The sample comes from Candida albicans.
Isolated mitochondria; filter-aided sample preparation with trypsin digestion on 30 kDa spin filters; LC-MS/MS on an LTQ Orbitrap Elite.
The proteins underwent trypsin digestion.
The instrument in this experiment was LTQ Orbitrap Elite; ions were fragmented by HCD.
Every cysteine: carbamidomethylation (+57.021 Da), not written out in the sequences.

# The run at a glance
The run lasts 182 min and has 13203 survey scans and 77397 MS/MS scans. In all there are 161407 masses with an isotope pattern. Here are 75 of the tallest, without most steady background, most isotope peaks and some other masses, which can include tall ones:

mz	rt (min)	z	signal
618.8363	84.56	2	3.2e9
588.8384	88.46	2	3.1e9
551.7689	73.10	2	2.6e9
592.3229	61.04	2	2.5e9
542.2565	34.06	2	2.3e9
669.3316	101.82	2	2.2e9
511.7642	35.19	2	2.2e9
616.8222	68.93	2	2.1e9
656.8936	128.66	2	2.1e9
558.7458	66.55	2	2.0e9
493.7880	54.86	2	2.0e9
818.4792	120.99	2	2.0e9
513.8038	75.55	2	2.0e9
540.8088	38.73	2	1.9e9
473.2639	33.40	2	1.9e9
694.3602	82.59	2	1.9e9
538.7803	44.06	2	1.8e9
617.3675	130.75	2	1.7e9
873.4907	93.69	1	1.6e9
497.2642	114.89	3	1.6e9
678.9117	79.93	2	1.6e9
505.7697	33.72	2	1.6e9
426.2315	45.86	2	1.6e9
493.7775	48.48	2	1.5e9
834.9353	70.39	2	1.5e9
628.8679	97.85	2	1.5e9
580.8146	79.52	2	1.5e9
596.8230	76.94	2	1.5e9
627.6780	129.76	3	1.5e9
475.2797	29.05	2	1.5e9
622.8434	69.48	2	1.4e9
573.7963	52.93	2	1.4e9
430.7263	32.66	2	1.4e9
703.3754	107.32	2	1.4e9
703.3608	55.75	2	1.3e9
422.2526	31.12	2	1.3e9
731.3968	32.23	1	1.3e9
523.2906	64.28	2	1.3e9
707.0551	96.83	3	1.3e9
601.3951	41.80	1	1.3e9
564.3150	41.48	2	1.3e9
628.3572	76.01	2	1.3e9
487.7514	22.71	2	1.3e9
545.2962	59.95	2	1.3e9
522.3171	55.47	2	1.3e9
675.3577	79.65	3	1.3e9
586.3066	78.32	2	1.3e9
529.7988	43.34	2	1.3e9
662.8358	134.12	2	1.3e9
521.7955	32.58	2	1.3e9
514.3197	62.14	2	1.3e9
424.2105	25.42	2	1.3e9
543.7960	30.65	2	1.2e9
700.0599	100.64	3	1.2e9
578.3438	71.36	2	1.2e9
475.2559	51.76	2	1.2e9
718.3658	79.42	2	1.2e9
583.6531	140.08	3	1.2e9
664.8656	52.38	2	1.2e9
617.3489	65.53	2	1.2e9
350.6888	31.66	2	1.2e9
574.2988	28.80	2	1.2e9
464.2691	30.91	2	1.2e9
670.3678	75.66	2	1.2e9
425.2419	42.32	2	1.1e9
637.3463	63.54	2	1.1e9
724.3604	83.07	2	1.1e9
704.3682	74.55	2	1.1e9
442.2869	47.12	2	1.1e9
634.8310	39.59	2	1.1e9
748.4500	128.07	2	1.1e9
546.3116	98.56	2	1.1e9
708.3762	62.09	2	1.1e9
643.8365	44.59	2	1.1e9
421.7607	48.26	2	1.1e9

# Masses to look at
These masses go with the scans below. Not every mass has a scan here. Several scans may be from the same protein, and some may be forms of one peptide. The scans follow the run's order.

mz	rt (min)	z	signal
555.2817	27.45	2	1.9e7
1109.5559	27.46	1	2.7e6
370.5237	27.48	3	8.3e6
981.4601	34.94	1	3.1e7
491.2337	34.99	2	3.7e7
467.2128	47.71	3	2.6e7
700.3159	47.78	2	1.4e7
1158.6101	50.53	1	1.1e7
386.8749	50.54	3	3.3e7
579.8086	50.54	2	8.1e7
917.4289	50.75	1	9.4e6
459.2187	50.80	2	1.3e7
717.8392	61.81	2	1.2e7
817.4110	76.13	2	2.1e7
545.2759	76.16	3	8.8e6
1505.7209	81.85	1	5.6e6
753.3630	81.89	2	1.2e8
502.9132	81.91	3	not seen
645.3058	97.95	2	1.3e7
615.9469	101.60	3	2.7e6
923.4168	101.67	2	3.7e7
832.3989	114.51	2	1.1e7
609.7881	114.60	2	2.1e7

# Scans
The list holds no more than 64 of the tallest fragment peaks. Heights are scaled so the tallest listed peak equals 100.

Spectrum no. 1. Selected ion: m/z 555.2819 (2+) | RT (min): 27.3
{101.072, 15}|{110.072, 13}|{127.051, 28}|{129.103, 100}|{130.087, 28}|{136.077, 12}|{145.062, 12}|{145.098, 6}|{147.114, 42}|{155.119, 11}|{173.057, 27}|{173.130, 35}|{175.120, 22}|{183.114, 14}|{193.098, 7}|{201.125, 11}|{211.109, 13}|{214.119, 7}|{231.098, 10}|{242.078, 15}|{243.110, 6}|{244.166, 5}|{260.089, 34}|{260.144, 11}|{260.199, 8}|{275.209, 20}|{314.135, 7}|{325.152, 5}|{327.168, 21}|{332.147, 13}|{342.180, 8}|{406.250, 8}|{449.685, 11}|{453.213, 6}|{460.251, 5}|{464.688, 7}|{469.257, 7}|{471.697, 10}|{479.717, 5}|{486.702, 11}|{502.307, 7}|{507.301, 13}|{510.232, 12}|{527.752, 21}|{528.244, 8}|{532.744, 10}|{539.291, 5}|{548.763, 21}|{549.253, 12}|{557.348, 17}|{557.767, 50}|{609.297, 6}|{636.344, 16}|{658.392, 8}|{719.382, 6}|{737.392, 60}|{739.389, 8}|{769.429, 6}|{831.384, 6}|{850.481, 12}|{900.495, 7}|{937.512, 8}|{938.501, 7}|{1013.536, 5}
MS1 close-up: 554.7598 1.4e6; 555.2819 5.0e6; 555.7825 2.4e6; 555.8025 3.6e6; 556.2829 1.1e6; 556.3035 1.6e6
Top candidate: GDSLTETMKK
Match probability: 0.99
Source protein: Gcf1p (GCF1, Q59QB8)
Fragment matches:
y1-18 129.10
y1-17 130.09
a2 145.06
y1 147.11
b2 173.06
b3-18 242.08
b3 260.09
y2 275.21
internal TET-18 314.14
internal TET 332.15
y3 406.25
y8-18^2 460.25
y8^2 469.26
y4 507.30
y5 636.34
y6-18 719.38
y6 737.39
y7 850.48
y8 937.51

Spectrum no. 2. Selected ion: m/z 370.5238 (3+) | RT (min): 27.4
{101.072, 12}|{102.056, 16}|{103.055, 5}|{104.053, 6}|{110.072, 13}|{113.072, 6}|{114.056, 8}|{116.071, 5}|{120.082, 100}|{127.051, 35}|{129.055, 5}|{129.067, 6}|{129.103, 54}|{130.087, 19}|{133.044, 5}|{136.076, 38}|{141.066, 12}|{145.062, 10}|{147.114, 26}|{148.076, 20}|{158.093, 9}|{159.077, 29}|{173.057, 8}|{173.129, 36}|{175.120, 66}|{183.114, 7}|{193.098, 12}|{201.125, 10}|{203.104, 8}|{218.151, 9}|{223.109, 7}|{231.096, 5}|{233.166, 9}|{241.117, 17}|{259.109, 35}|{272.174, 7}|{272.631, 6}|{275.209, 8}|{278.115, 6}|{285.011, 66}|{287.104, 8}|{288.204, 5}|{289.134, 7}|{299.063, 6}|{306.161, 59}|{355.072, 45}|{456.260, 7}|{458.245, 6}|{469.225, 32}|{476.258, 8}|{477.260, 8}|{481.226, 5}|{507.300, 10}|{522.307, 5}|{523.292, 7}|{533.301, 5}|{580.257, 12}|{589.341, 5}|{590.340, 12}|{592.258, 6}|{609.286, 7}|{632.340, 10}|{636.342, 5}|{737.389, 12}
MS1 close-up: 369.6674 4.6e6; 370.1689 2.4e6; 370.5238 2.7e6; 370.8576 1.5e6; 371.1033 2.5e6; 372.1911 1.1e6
The same neutral mass as scan 1, in a different charge state and at about the same time. Recurring here: scan 1's b2, y1, y2, y4, y5 and y6.
Top candidate: GDSLTETMKK
Match probability: 0.90
Source protein: Gcf1p (GCF1, Q59QB8)
Fragment matches:
immonium E 102.06
immonium M 104.05
y1-18 129.10
y1-17 130.09
a2 145.06
y1 147.11
b2 173.06
y2 275.21
y4 507.30
y5 636.34
y6 737.39

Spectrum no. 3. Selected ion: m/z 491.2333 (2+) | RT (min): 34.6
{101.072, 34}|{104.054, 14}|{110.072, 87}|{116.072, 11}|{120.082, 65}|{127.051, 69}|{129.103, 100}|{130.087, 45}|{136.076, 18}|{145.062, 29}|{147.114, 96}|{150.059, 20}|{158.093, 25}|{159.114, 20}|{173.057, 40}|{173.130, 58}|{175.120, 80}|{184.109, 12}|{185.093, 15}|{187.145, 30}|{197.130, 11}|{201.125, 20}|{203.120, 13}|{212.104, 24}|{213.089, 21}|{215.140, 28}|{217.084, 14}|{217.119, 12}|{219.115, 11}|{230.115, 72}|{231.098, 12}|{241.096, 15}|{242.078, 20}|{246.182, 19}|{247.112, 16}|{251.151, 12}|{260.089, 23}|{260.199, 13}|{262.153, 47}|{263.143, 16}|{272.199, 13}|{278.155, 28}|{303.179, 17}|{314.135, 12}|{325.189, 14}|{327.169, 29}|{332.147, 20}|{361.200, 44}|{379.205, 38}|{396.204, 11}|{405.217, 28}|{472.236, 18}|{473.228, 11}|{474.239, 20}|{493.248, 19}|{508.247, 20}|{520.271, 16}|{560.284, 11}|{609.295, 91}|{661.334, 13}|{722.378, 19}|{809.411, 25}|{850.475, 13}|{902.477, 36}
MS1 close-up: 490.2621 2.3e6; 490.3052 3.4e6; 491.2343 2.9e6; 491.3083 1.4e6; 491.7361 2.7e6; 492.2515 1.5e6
Relative to scan 1, this peptide measures about 128.10 Da lighter. Shared peaks include that scan's b2, b3 and y1. Shifted by that mass: that scan's y3 to 278.16 (y2 here), y4 to 379.21 (y3 here), y5 to 508.25 (y4 here), y6 to 609.30 (y5 here), y7 to 722.38 (y6 here).
Top candidate: GDSLTETMK
Match probability: 0.99
Source protein: Gcf1p (GCF1, Q59QB8)
Fragment matches:
immonium M 104.05
y1-18 129.10
y1-17 130.09
a2 145.06
y1 147.11
b2 173.06
b3-18 242.08
b3 260.09
y2 278.16
internal TET-18 314.14
internal TET 332.15
y3 379.21
y7-18^2 396.20
y4 508.25
y5 609.30
y6 722.38
y7 809.41

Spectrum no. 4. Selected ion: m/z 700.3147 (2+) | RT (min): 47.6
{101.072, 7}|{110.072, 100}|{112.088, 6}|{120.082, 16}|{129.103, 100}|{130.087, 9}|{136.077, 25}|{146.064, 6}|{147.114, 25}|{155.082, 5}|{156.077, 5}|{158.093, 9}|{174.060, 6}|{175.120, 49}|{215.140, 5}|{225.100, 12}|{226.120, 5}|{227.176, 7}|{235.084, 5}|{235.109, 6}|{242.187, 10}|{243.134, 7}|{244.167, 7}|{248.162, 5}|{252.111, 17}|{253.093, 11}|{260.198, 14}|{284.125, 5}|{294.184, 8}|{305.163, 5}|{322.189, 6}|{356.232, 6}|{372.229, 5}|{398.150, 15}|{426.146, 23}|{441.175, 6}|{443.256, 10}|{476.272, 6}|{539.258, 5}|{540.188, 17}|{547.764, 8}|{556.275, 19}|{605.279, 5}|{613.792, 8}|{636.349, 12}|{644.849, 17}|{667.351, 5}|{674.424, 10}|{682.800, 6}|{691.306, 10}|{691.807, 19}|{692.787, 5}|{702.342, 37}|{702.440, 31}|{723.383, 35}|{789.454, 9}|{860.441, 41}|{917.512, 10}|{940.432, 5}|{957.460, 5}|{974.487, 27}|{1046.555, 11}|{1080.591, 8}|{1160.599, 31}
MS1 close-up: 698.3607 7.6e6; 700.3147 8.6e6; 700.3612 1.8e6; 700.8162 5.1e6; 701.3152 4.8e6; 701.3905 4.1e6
Top candidate: [+42.0106]-MDHNHSSNLFR
Match probability: 0.99
Source protein: Vacuolar protein sorting-associated protein 68 (CAALFM_C602180WA, A0A1D8PPU3)
Fragment matches:
immonium H 110.07
immonium R-17 112.09
immonium F 120.08
a1 146.06
y1-17 158.09
b1 174.06
y1 175.12
internal HS 225.10
internal HN 252.11
internal DH 253.09
y2-17 305.16
y2 322.19
a3 398.15
b3 426.15
b4 540.19
y9-17^2 547.76
y9^2 556.28
y10-17^2 605.28
y10^2 613.79
y5 636.35
precursor-18^2 691.31
precursor-17^2 691.81
y6 723.38
y7 860.44
y8-17 957.46
y8 974.49

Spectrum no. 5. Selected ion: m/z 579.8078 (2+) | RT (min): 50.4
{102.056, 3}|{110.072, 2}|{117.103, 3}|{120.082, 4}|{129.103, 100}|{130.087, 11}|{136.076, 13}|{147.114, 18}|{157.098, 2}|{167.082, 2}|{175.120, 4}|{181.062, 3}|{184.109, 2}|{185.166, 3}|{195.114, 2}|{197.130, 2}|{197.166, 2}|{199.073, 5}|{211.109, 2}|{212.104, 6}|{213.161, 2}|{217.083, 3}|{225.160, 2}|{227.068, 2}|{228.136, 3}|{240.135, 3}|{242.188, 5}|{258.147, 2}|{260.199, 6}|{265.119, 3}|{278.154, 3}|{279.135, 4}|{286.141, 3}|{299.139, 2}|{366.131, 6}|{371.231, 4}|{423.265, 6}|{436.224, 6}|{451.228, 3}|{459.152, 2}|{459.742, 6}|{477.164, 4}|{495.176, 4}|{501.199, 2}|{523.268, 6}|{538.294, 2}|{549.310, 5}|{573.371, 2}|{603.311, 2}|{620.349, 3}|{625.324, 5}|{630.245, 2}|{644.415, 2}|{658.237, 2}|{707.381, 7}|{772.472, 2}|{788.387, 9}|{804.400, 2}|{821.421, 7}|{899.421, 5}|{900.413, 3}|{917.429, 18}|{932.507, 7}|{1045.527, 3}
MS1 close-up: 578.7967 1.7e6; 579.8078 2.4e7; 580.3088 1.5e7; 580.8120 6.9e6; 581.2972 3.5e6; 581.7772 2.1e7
Top candidate: LKEYSDYLK
Match probability: 0.99
Source protein: Gcf1p (GCF1, Q59QB8)
Fragment matches:
immonium E 102.06
y1-18 129.10
y1-17 130.09
immonium Y 136.08
y1 147.11
b2-17 225.16
b2 242.19
y2 260.20
internal YSD 366.13
b3 371.23
y3 423.27
internal EYSD 495.18
y8^2 523.27
y4 538.29
b5-18 603.31
y5 625.32
y6 788.39
b7 899.42
y7-17 900.41
y7 917.43
y8 1045.53

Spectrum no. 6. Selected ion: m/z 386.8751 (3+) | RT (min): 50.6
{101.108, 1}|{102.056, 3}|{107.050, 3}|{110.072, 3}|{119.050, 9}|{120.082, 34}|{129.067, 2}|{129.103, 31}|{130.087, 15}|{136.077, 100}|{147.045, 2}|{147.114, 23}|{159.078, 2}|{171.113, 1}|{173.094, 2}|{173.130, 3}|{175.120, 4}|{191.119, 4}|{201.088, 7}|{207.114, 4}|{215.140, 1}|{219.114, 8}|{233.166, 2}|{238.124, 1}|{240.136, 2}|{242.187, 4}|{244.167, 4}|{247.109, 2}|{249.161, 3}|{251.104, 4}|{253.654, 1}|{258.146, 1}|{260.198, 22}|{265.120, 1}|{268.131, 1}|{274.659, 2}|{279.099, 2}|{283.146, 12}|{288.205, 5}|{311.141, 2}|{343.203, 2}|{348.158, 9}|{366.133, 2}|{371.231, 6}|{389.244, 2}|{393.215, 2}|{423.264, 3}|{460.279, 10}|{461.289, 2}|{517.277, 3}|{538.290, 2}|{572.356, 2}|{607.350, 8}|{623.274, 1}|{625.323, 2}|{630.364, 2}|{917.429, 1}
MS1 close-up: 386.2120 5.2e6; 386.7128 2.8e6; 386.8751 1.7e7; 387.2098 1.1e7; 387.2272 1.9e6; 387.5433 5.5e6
The same neutral mass as scan 5, at another charge and at about the same time. Shared peaks include that scan's b2, b3, y1, y2, y3, y4, y5 and y7.
Top candidate: LKEYSDYLK
Match probability: 0.99
Source protein: Gcf1p (GCF1, Q59QB8)
Fragment matches:
immonium K 101.11
immonium E 102.06
y1-18 129.10
y1-17 130.09
immonium Y 136.08
y1 147.11
internal KE-18 240.14
b2 242.19
internal YS 251.10
internal KE 258.15
y2 260.20
internal DY 279.10
internal YSD 366.13
b3 371.23
y3 423.26
y4 538.29
y5 625.32
y7 917.43

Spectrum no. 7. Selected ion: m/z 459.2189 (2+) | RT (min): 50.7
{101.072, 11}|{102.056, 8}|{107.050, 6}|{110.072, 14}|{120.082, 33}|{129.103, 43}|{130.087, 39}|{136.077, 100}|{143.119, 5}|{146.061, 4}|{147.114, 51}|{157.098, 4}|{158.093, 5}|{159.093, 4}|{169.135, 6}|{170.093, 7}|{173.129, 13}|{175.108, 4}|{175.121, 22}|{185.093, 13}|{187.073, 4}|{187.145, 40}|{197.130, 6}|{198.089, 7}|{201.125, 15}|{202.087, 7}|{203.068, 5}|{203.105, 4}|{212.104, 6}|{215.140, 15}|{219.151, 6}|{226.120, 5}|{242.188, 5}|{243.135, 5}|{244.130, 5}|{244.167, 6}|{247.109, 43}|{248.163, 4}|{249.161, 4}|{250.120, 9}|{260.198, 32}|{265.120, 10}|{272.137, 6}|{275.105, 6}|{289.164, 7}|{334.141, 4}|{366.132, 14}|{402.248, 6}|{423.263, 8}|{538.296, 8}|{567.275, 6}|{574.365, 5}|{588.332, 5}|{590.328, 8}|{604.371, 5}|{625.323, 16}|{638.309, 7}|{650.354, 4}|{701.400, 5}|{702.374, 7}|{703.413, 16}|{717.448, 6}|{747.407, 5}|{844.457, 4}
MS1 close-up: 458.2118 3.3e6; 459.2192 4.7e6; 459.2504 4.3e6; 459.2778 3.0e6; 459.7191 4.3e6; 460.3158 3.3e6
Against scan 5, the neutral mass is about 241.18 Da lighter. Recurring here: scan 5's y1, y2, y3, y4 and y5.
Top candidate: EYSDYLK
Match probability: 0.90
Source protein: Gcf1p (GCF1, Q59QB8)
Fragment matches:
a1 102.06
y1-18 129.10
y1-17 130.09
immonium Y 136.08
y1 147.11
y2-18 242.19
y2 260.20
a2 265.12
b2-18 275.11
internal YSD 366.13
y3 423.26
y4 538.30
y5 625.32

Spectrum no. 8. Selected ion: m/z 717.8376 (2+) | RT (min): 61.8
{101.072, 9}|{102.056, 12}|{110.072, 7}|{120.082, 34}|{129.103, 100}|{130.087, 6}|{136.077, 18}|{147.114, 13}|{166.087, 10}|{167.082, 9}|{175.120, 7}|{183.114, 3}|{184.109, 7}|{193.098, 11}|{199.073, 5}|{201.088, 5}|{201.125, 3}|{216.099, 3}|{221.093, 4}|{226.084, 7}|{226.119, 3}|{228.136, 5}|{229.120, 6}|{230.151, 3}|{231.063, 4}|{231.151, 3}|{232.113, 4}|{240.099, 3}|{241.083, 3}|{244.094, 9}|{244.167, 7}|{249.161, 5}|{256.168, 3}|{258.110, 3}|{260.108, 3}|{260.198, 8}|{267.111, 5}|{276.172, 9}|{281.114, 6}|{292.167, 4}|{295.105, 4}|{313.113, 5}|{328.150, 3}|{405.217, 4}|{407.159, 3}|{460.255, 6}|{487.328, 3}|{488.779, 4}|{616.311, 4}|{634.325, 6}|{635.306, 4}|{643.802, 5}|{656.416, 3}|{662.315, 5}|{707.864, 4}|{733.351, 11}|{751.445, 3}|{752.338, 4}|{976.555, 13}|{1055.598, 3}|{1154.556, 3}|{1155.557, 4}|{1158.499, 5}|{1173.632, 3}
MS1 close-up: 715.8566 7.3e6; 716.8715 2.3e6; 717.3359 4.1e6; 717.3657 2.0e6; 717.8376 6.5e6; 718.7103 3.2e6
Top candidate: FKENYKVEDDF with an M+1 precursor
Match probability: 0.75
Source protein: Gcf1p (GCF1, Q59QB8), if the peptide is right
Fragment matches:
immonium E 102.06
immonium F 120.08
immonium Y 136.08
y1 166.09
b2 276.17
y2 281.11
b3 405.22
y10^2 643.80
y9 1158.50

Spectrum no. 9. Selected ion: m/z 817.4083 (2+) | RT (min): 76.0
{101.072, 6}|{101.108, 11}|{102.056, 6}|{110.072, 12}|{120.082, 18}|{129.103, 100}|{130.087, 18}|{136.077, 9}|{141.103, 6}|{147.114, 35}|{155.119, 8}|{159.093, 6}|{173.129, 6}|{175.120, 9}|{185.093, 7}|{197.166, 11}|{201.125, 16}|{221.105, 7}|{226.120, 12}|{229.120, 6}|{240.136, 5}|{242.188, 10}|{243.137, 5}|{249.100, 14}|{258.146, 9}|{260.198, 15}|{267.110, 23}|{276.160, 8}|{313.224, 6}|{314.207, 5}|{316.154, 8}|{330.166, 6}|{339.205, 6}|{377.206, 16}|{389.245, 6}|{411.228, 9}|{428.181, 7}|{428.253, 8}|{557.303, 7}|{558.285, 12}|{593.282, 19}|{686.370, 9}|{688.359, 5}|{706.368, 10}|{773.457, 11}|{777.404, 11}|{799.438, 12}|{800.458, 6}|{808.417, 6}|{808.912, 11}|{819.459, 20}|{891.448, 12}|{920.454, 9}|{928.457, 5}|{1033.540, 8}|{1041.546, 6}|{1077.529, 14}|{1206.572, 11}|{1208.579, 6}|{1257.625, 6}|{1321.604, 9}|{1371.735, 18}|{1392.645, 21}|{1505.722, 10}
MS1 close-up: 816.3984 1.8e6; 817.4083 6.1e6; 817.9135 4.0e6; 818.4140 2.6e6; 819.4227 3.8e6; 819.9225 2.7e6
Top candidate: KLADEWNALSETEK
Match probability: 0.99
Source protein: Gcf1p (GCF1, Q59QB8)
Fragment matches:
a1 101.11
immonium E 102.06
y1-18 129.10
y1-17 130.09
y1 147.11
immonium W 159.09
b2 242.19
y2-18 258.15
y2 276.16
b3 313.22
internal LSE 330.17
y3 377.21
b4-17 411.23
b4 428.25
b5 557.30
y5 593.28
y6-18 688.36
y6 706.37
y7 777.40
y8 891.45
b8 928.46
b9 1041.55
y9 1077.53
y10 1206.57
b11 1257.63
y11 1321.60
y12 1392.65
y13 1505.72

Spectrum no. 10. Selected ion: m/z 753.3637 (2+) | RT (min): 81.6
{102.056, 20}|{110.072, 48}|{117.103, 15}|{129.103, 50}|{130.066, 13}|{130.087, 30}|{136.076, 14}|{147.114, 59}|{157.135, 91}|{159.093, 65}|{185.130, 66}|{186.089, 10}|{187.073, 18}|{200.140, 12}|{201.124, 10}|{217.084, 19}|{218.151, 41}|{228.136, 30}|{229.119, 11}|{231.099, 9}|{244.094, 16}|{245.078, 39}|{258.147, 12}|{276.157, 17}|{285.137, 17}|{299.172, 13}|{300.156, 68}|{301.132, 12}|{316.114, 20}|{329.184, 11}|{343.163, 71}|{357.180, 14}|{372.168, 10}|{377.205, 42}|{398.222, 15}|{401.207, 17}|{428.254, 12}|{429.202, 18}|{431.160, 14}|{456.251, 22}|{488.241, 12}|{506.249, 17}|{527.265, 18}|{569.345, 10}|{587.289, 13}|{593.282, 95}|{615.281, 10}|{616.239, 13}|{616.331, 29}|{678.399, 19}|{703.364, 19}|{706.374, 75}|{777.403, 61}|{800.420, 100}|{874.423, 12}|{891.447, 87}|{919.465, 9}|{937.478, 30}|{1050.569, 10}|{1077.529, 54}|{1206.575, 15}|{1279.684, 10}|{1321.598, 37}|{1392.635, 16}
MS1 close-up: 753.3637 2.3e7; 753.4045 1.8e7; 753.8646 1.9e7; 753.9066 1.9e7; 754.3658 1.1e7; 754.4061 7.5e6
Compared with scan 9, the neutral mass is about 128.09 Da lighter. The peaks in common include that scan's y3, y5, y7, y8, y9, y10, y11 and y12. Moved by the same mass: scan 9's b3 to 185.13 (b2 here), b4 to 300.16 (b3 here).
Top candidate: LADEWNALSETEK
Match probability: 0.99
Source protein: Gcf1p (GCF1, Q59QB8)
Fragment matches:
immonium E 102.06
y1-18 129.10
y1-17 130.09
y1 147.11
a2 157.14
immonium W 159.09
b2 185.13
internal NA 186.09
internal AD 187.07
internal LS 201.12
internal SE 217.08
internal ET 231.10
internal DE 245.08
y2-18 258.15
y2 276.16
internal NAL 299.17
b3 300.16
internal WN 301.13
internal ADE 316.11
internal WNA 372.17
y3 377.21
a4 401.21
b4 429.20
internal DEW 431.16
y4-18 488.24
y4 506.25
a5 587.29
y5 593.28
b5 615.28
y7 777.40
y8-17 874.42
y8 891.45
y9 1077.53
y10 1206.58
y11 1321.60
y12 1392.64

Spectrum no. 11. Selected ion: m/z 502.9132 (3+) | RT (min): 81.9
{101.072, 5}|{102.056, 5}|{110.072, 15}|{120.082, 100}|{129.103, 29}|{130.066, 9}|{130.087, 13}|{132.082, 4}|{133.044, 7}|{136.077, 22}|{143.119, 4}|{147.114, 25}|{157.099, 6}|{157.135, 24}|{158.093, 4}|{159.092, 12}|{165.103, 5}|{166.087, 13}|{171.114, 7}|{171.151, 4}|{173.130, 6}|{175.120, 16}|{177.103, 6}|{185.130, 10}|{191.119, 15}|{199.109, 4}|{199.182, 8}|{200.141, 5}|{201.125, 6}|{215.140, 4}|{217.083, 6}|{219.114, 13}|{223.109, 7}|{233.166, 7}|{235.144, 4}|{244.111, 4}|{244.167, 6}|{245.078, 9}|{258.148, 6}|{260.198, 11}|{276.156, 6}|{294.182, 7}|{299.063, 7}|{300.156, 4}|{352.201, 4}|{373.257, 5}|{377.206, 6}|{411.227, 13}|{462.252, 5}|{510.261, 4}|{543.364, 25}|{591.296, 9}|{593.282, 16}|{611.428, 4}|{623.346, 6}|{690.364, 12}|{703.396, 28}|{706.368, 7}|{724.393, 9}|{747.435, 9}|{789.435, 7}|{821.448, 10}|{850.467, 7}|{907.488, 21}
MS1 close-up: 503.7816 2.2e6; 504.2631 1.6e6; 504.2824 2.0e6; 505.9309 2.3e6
Top candidate: LADEWNALSETEK with an M+1 precursor
Match probability: 0.99
Source protein: Gcf1p (GCF1, Q59QB8)
Fragment matches:
immonium E 102.06
y1-18 129.10
y1-17 130.09
y1 147.11
a2 157.14
immonium W 159.09
b2 185.13
y2-18 258.15
y2 276.16
b3 300.16
y3 377.21
y5 593.28
y6 706.37

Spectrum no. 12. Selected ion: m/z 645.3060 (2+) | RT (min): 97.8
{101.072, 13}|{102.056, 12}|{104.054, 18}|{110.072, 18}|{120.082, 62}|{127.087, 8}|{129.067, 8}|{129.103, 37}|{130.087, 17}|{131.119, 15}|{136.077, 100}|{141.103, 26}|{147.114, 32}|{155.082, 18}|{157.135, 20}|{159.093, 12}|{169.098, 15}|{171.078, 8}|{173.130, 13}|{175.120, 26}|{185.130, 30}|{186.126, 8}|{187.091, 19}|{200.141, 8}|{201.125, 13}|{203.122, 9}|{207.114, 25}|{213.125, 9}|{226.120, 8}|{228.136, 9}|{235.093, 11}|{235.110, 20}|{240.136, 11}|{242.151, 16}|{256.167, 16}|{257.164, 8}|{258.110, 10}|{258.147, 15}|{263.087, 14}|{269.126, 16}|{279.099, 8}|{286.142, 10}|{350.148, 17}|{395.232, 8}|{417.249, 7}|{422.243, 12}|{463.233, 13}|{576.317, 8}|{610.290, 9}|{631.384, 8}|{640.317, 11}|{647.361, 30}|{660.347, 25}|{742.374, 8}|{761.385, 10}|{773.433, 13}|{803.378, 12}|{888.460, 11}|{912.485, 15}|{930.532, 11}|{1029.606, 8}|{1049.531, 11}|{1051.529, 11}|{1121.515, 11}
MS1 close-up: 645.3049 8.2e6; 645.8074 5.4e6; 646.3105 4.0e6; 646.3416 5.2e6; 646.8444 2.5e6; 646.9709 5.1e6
Top candidate: APGNFYSMFQK
Match probability: 0.99
Source protein: Gcf1p (GCF1, Q59QB8)
Fragment matches:
immonium Q 101.07
immonium M 104.05
immonium F 120.08
y1-18 129.10
y1-17 130.09
immonium Y 136.08
a2 141.10
y1 147.11
b2 169.10
b3 226.12
y2-18 257.16
y2-17 258.15
internal PGN 269.13
y3 422.24
y5 640.32
y6 803.38
y9 1121.52

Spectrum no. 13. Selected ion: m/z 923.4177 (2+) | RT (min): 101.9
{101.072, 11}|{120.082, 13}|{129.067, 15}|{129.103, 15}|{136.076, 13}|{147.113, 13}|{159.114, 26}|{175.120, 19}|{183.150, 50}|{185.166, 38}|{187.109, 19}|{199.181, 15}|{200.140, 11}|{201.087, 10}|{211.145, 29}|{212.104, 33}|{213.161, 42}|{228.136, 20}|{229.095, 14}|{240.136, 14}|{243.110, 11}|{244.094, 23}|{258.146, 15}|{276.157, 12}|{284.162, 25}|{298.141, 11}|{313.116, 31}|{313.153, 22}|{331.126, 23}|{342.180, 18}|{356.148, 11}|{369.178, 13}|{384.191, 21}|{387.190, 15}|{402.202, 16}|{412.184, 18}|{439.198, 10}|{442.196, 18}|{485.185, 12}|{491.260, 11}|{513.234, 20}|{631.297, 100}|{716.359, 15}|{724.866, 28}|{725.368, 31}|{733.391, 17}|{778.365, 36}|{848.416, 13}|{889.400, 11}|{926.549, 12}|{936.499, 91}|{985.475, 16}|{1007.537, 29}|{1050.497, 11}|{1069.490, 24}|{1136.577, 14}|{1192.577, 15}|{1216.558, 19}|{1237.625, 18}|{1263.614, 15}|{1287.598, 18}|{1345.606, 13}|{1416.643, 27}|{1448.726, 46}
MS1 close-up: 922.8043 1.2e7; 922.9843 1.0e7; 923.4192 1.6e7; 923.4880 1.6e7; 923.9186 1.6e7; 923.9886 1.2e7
Top candidate: AGDSVAEFYQFPEEEK
Match probability: 0.99
Source protein: Gcf1p (GCF1, Q59QB8)
Fragment matches:
a2 101.07
immonium F 120.08
b2 129.07
y1-18 129.10
immonium Y 136.08
y1 147.11
b3 244.09
y2-18 258.15
y2 276.16
b4-18 313.12
b4 331.13
internal PEE 356.15
y3-18 387.19
b5-18 412.18
internal FYQ 439.20
y5 631.30
y6 778.37
y7-17 889.40
y8 1069.49
y9 1216.56
y10 1345.61
y11 1416.64
Probably mixed in: SVPLPNTEAPGFSPIYR (2+, m/z 922.99): y1 175.12, b2 187.11, b3 284.16, y8 936.50, y9 1007.54, y10 1136.58, y11 1237.63, y13 1448.73

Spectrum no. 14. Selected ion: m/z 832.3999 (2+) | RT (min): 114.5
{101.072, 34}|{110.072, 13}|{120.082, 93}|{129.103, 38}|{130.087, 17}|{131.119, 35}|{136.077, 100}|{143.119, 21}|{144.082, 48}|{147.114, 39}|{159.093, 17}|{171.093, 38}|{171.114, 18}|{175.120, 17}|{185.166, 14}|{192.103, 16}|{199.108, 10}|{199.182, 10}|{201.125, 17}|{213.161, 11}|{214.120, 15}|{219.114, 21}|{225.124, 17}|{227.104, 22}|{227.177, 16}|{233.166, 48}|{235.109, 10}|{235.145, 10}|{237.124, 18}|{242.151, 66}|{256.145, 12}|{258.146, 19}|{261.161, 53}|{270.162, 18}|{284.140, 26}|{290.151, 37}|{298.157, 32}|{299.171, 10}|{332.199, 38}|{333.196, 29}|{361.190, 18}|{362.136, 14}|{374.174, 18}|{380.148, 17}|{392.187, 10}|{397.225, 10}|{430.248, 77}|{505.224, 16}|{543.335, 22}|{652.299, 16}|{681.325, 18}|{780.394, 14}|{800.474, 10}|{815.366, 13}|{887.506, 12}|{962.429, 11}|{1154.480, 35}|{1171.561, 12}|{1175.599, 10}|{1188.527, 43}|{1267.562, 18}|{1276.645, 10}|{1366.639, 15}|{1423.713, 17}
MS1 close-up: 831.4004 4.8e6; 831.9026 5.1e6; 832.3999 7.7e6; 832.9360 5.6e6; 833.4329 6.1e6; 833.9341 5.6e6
Top candidate: YTDIDYLVFNDASK
Match probability: 0.90
Source protein: GPI mannosyltransferase 1 (GPI14, Q5AMR5)
Fragment matches:
immonium F 120.08
y1-18 129.10
y1-17 130.09
immonium Y 136.08
y1 147.11
a2 237.12
internal VFN 361.19
b3-18 362.14
b3 380.15
internal IDY 392.19
y6 681.33
y7 780.39
y10 1171.56

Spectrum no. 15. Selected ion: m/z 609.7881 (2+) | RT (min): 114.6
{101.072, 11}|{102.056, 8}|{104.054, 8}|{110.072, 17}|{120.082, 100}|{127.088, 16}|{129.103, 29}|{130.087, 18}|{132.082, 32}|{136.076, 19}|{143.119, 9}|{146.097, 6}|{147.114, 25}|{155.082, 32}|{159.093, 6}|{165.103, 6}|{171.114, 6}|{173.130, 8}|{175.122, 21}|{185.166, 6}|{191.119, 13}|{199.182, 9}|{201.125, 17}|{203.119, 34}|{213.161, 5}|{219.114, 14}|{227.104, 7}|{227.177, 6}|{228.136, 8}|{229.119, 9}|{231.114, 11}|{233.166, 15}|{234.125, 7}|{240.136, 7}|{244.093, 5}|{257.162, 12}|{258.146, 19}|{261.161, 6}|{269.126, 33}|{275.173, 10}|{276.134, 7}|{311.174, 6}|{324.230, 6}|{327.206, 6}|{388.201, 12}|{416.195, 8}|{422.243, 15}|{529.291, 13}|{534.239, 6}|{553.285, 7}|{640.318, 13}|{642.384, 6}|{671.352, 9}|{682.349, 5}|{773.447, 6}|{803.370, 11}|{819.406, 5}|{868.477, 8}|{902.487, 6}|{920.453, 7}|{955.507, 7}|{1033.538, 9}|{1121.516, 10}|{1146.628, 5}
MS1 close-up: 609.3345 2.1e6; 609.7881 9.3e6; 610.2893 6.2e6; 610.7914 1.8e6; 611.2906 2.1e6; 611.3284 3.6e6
Compared with scan 12, this peptide measures about 71.04 Da lighter. Shared peaks include scan 12's y1, y3, y5 and y9. Shifted by that mass: scan 12's b3 to 155.08 (b2 here).
Top candidate: PGNFYSMFQK
Match probability: 0.99
Source protein: Gcf1p (GCF1, Q59QB8)
Fragment matches:
immonium Q 101.07
immonium M 104.05
immonium F 120.08
a2 127.09
y1-18 129.10
y1-17 130.09
immonium Y 136.08
y1 147.11
b2 155.08
y2-18 257.16
y2-17 258.15
b3 269.13
y2 275.17
internal FQ 276.13
a4 388.20
b4 416.20
y3 422.24
y4 553.29
y5 640.32
y9 1121.52

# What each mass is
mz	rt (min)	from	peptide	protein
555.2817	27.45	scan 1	GDSLTETMKK	GCF1
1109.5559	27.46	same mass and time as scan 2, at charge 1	GDSLTETMKK	GCF1
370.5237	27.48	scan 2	GDSLTETMKK	GCF1
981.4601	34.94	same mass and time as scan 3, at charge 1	GDSLTETMK	GCF1
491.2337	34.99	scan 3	GDSLTETMK	GCF1
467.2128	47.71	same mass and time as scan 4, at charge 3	[+42.0106]-MDHNHSSNLFR	Vacuolar protein sorting-associated protein 68 (A0A1D8PPU3)
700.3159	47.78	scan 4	[+42.0106]-MDHNHSSNLFR	Vacuolar protein sorting-associated protein 68 (A0A1D8PPU3)
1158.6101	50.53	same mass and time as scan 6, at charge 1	LKEYSDYLK	GCF1
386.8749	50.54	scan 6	LKEYSDYLK	GCF1
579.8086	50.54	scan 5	LKEYSDYLK	GCF1
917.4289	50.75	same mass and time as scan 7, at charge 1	EYSDYLK	GCF1
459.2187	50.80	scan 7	EYSDYLK	GCF1
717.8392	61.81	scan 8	FKENYKVEDDF with an M+1 precursor (uncertain)	GCF1, if the peptide is right
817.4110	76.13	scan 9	KLADEWNALSETEK	GCF1
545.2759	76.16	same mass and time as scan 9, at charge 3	KLADEWNALSETEK	GCF1
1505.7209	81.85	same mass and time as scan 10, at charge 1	LADEWNALSETEK	GCF1
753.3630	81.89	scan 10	LADEWNALSETEK	GCF1
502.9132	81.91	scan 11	LADEWNALSETEK with an M+1 precursor	GCF1
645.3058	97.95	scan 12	APGNFYSMFQK	GCF1
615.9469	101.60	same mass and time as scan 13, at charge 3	AGDSVAEFYQFPEEEK	GCF1
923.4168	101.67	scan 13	AGDSVAEFYQFPEEEK	GCF1
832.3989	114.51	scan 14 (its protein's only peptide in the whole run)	YTDIDYLVFNDASK	GPI14 (rests on one peptide)
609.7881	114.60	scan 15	PGNFYSMFQK	GCF1

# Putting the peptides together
- Scans 1, 2, 3, 5, 6, 7, 9, 10, 11, 12, 13 and 15: 9 peptides of Gcf1p (GCF1, Q59QB8). These scans cover residues 111-121, 124-139, 179-201 and 226-234 of its 245 residues. Scan 8 may belong here too.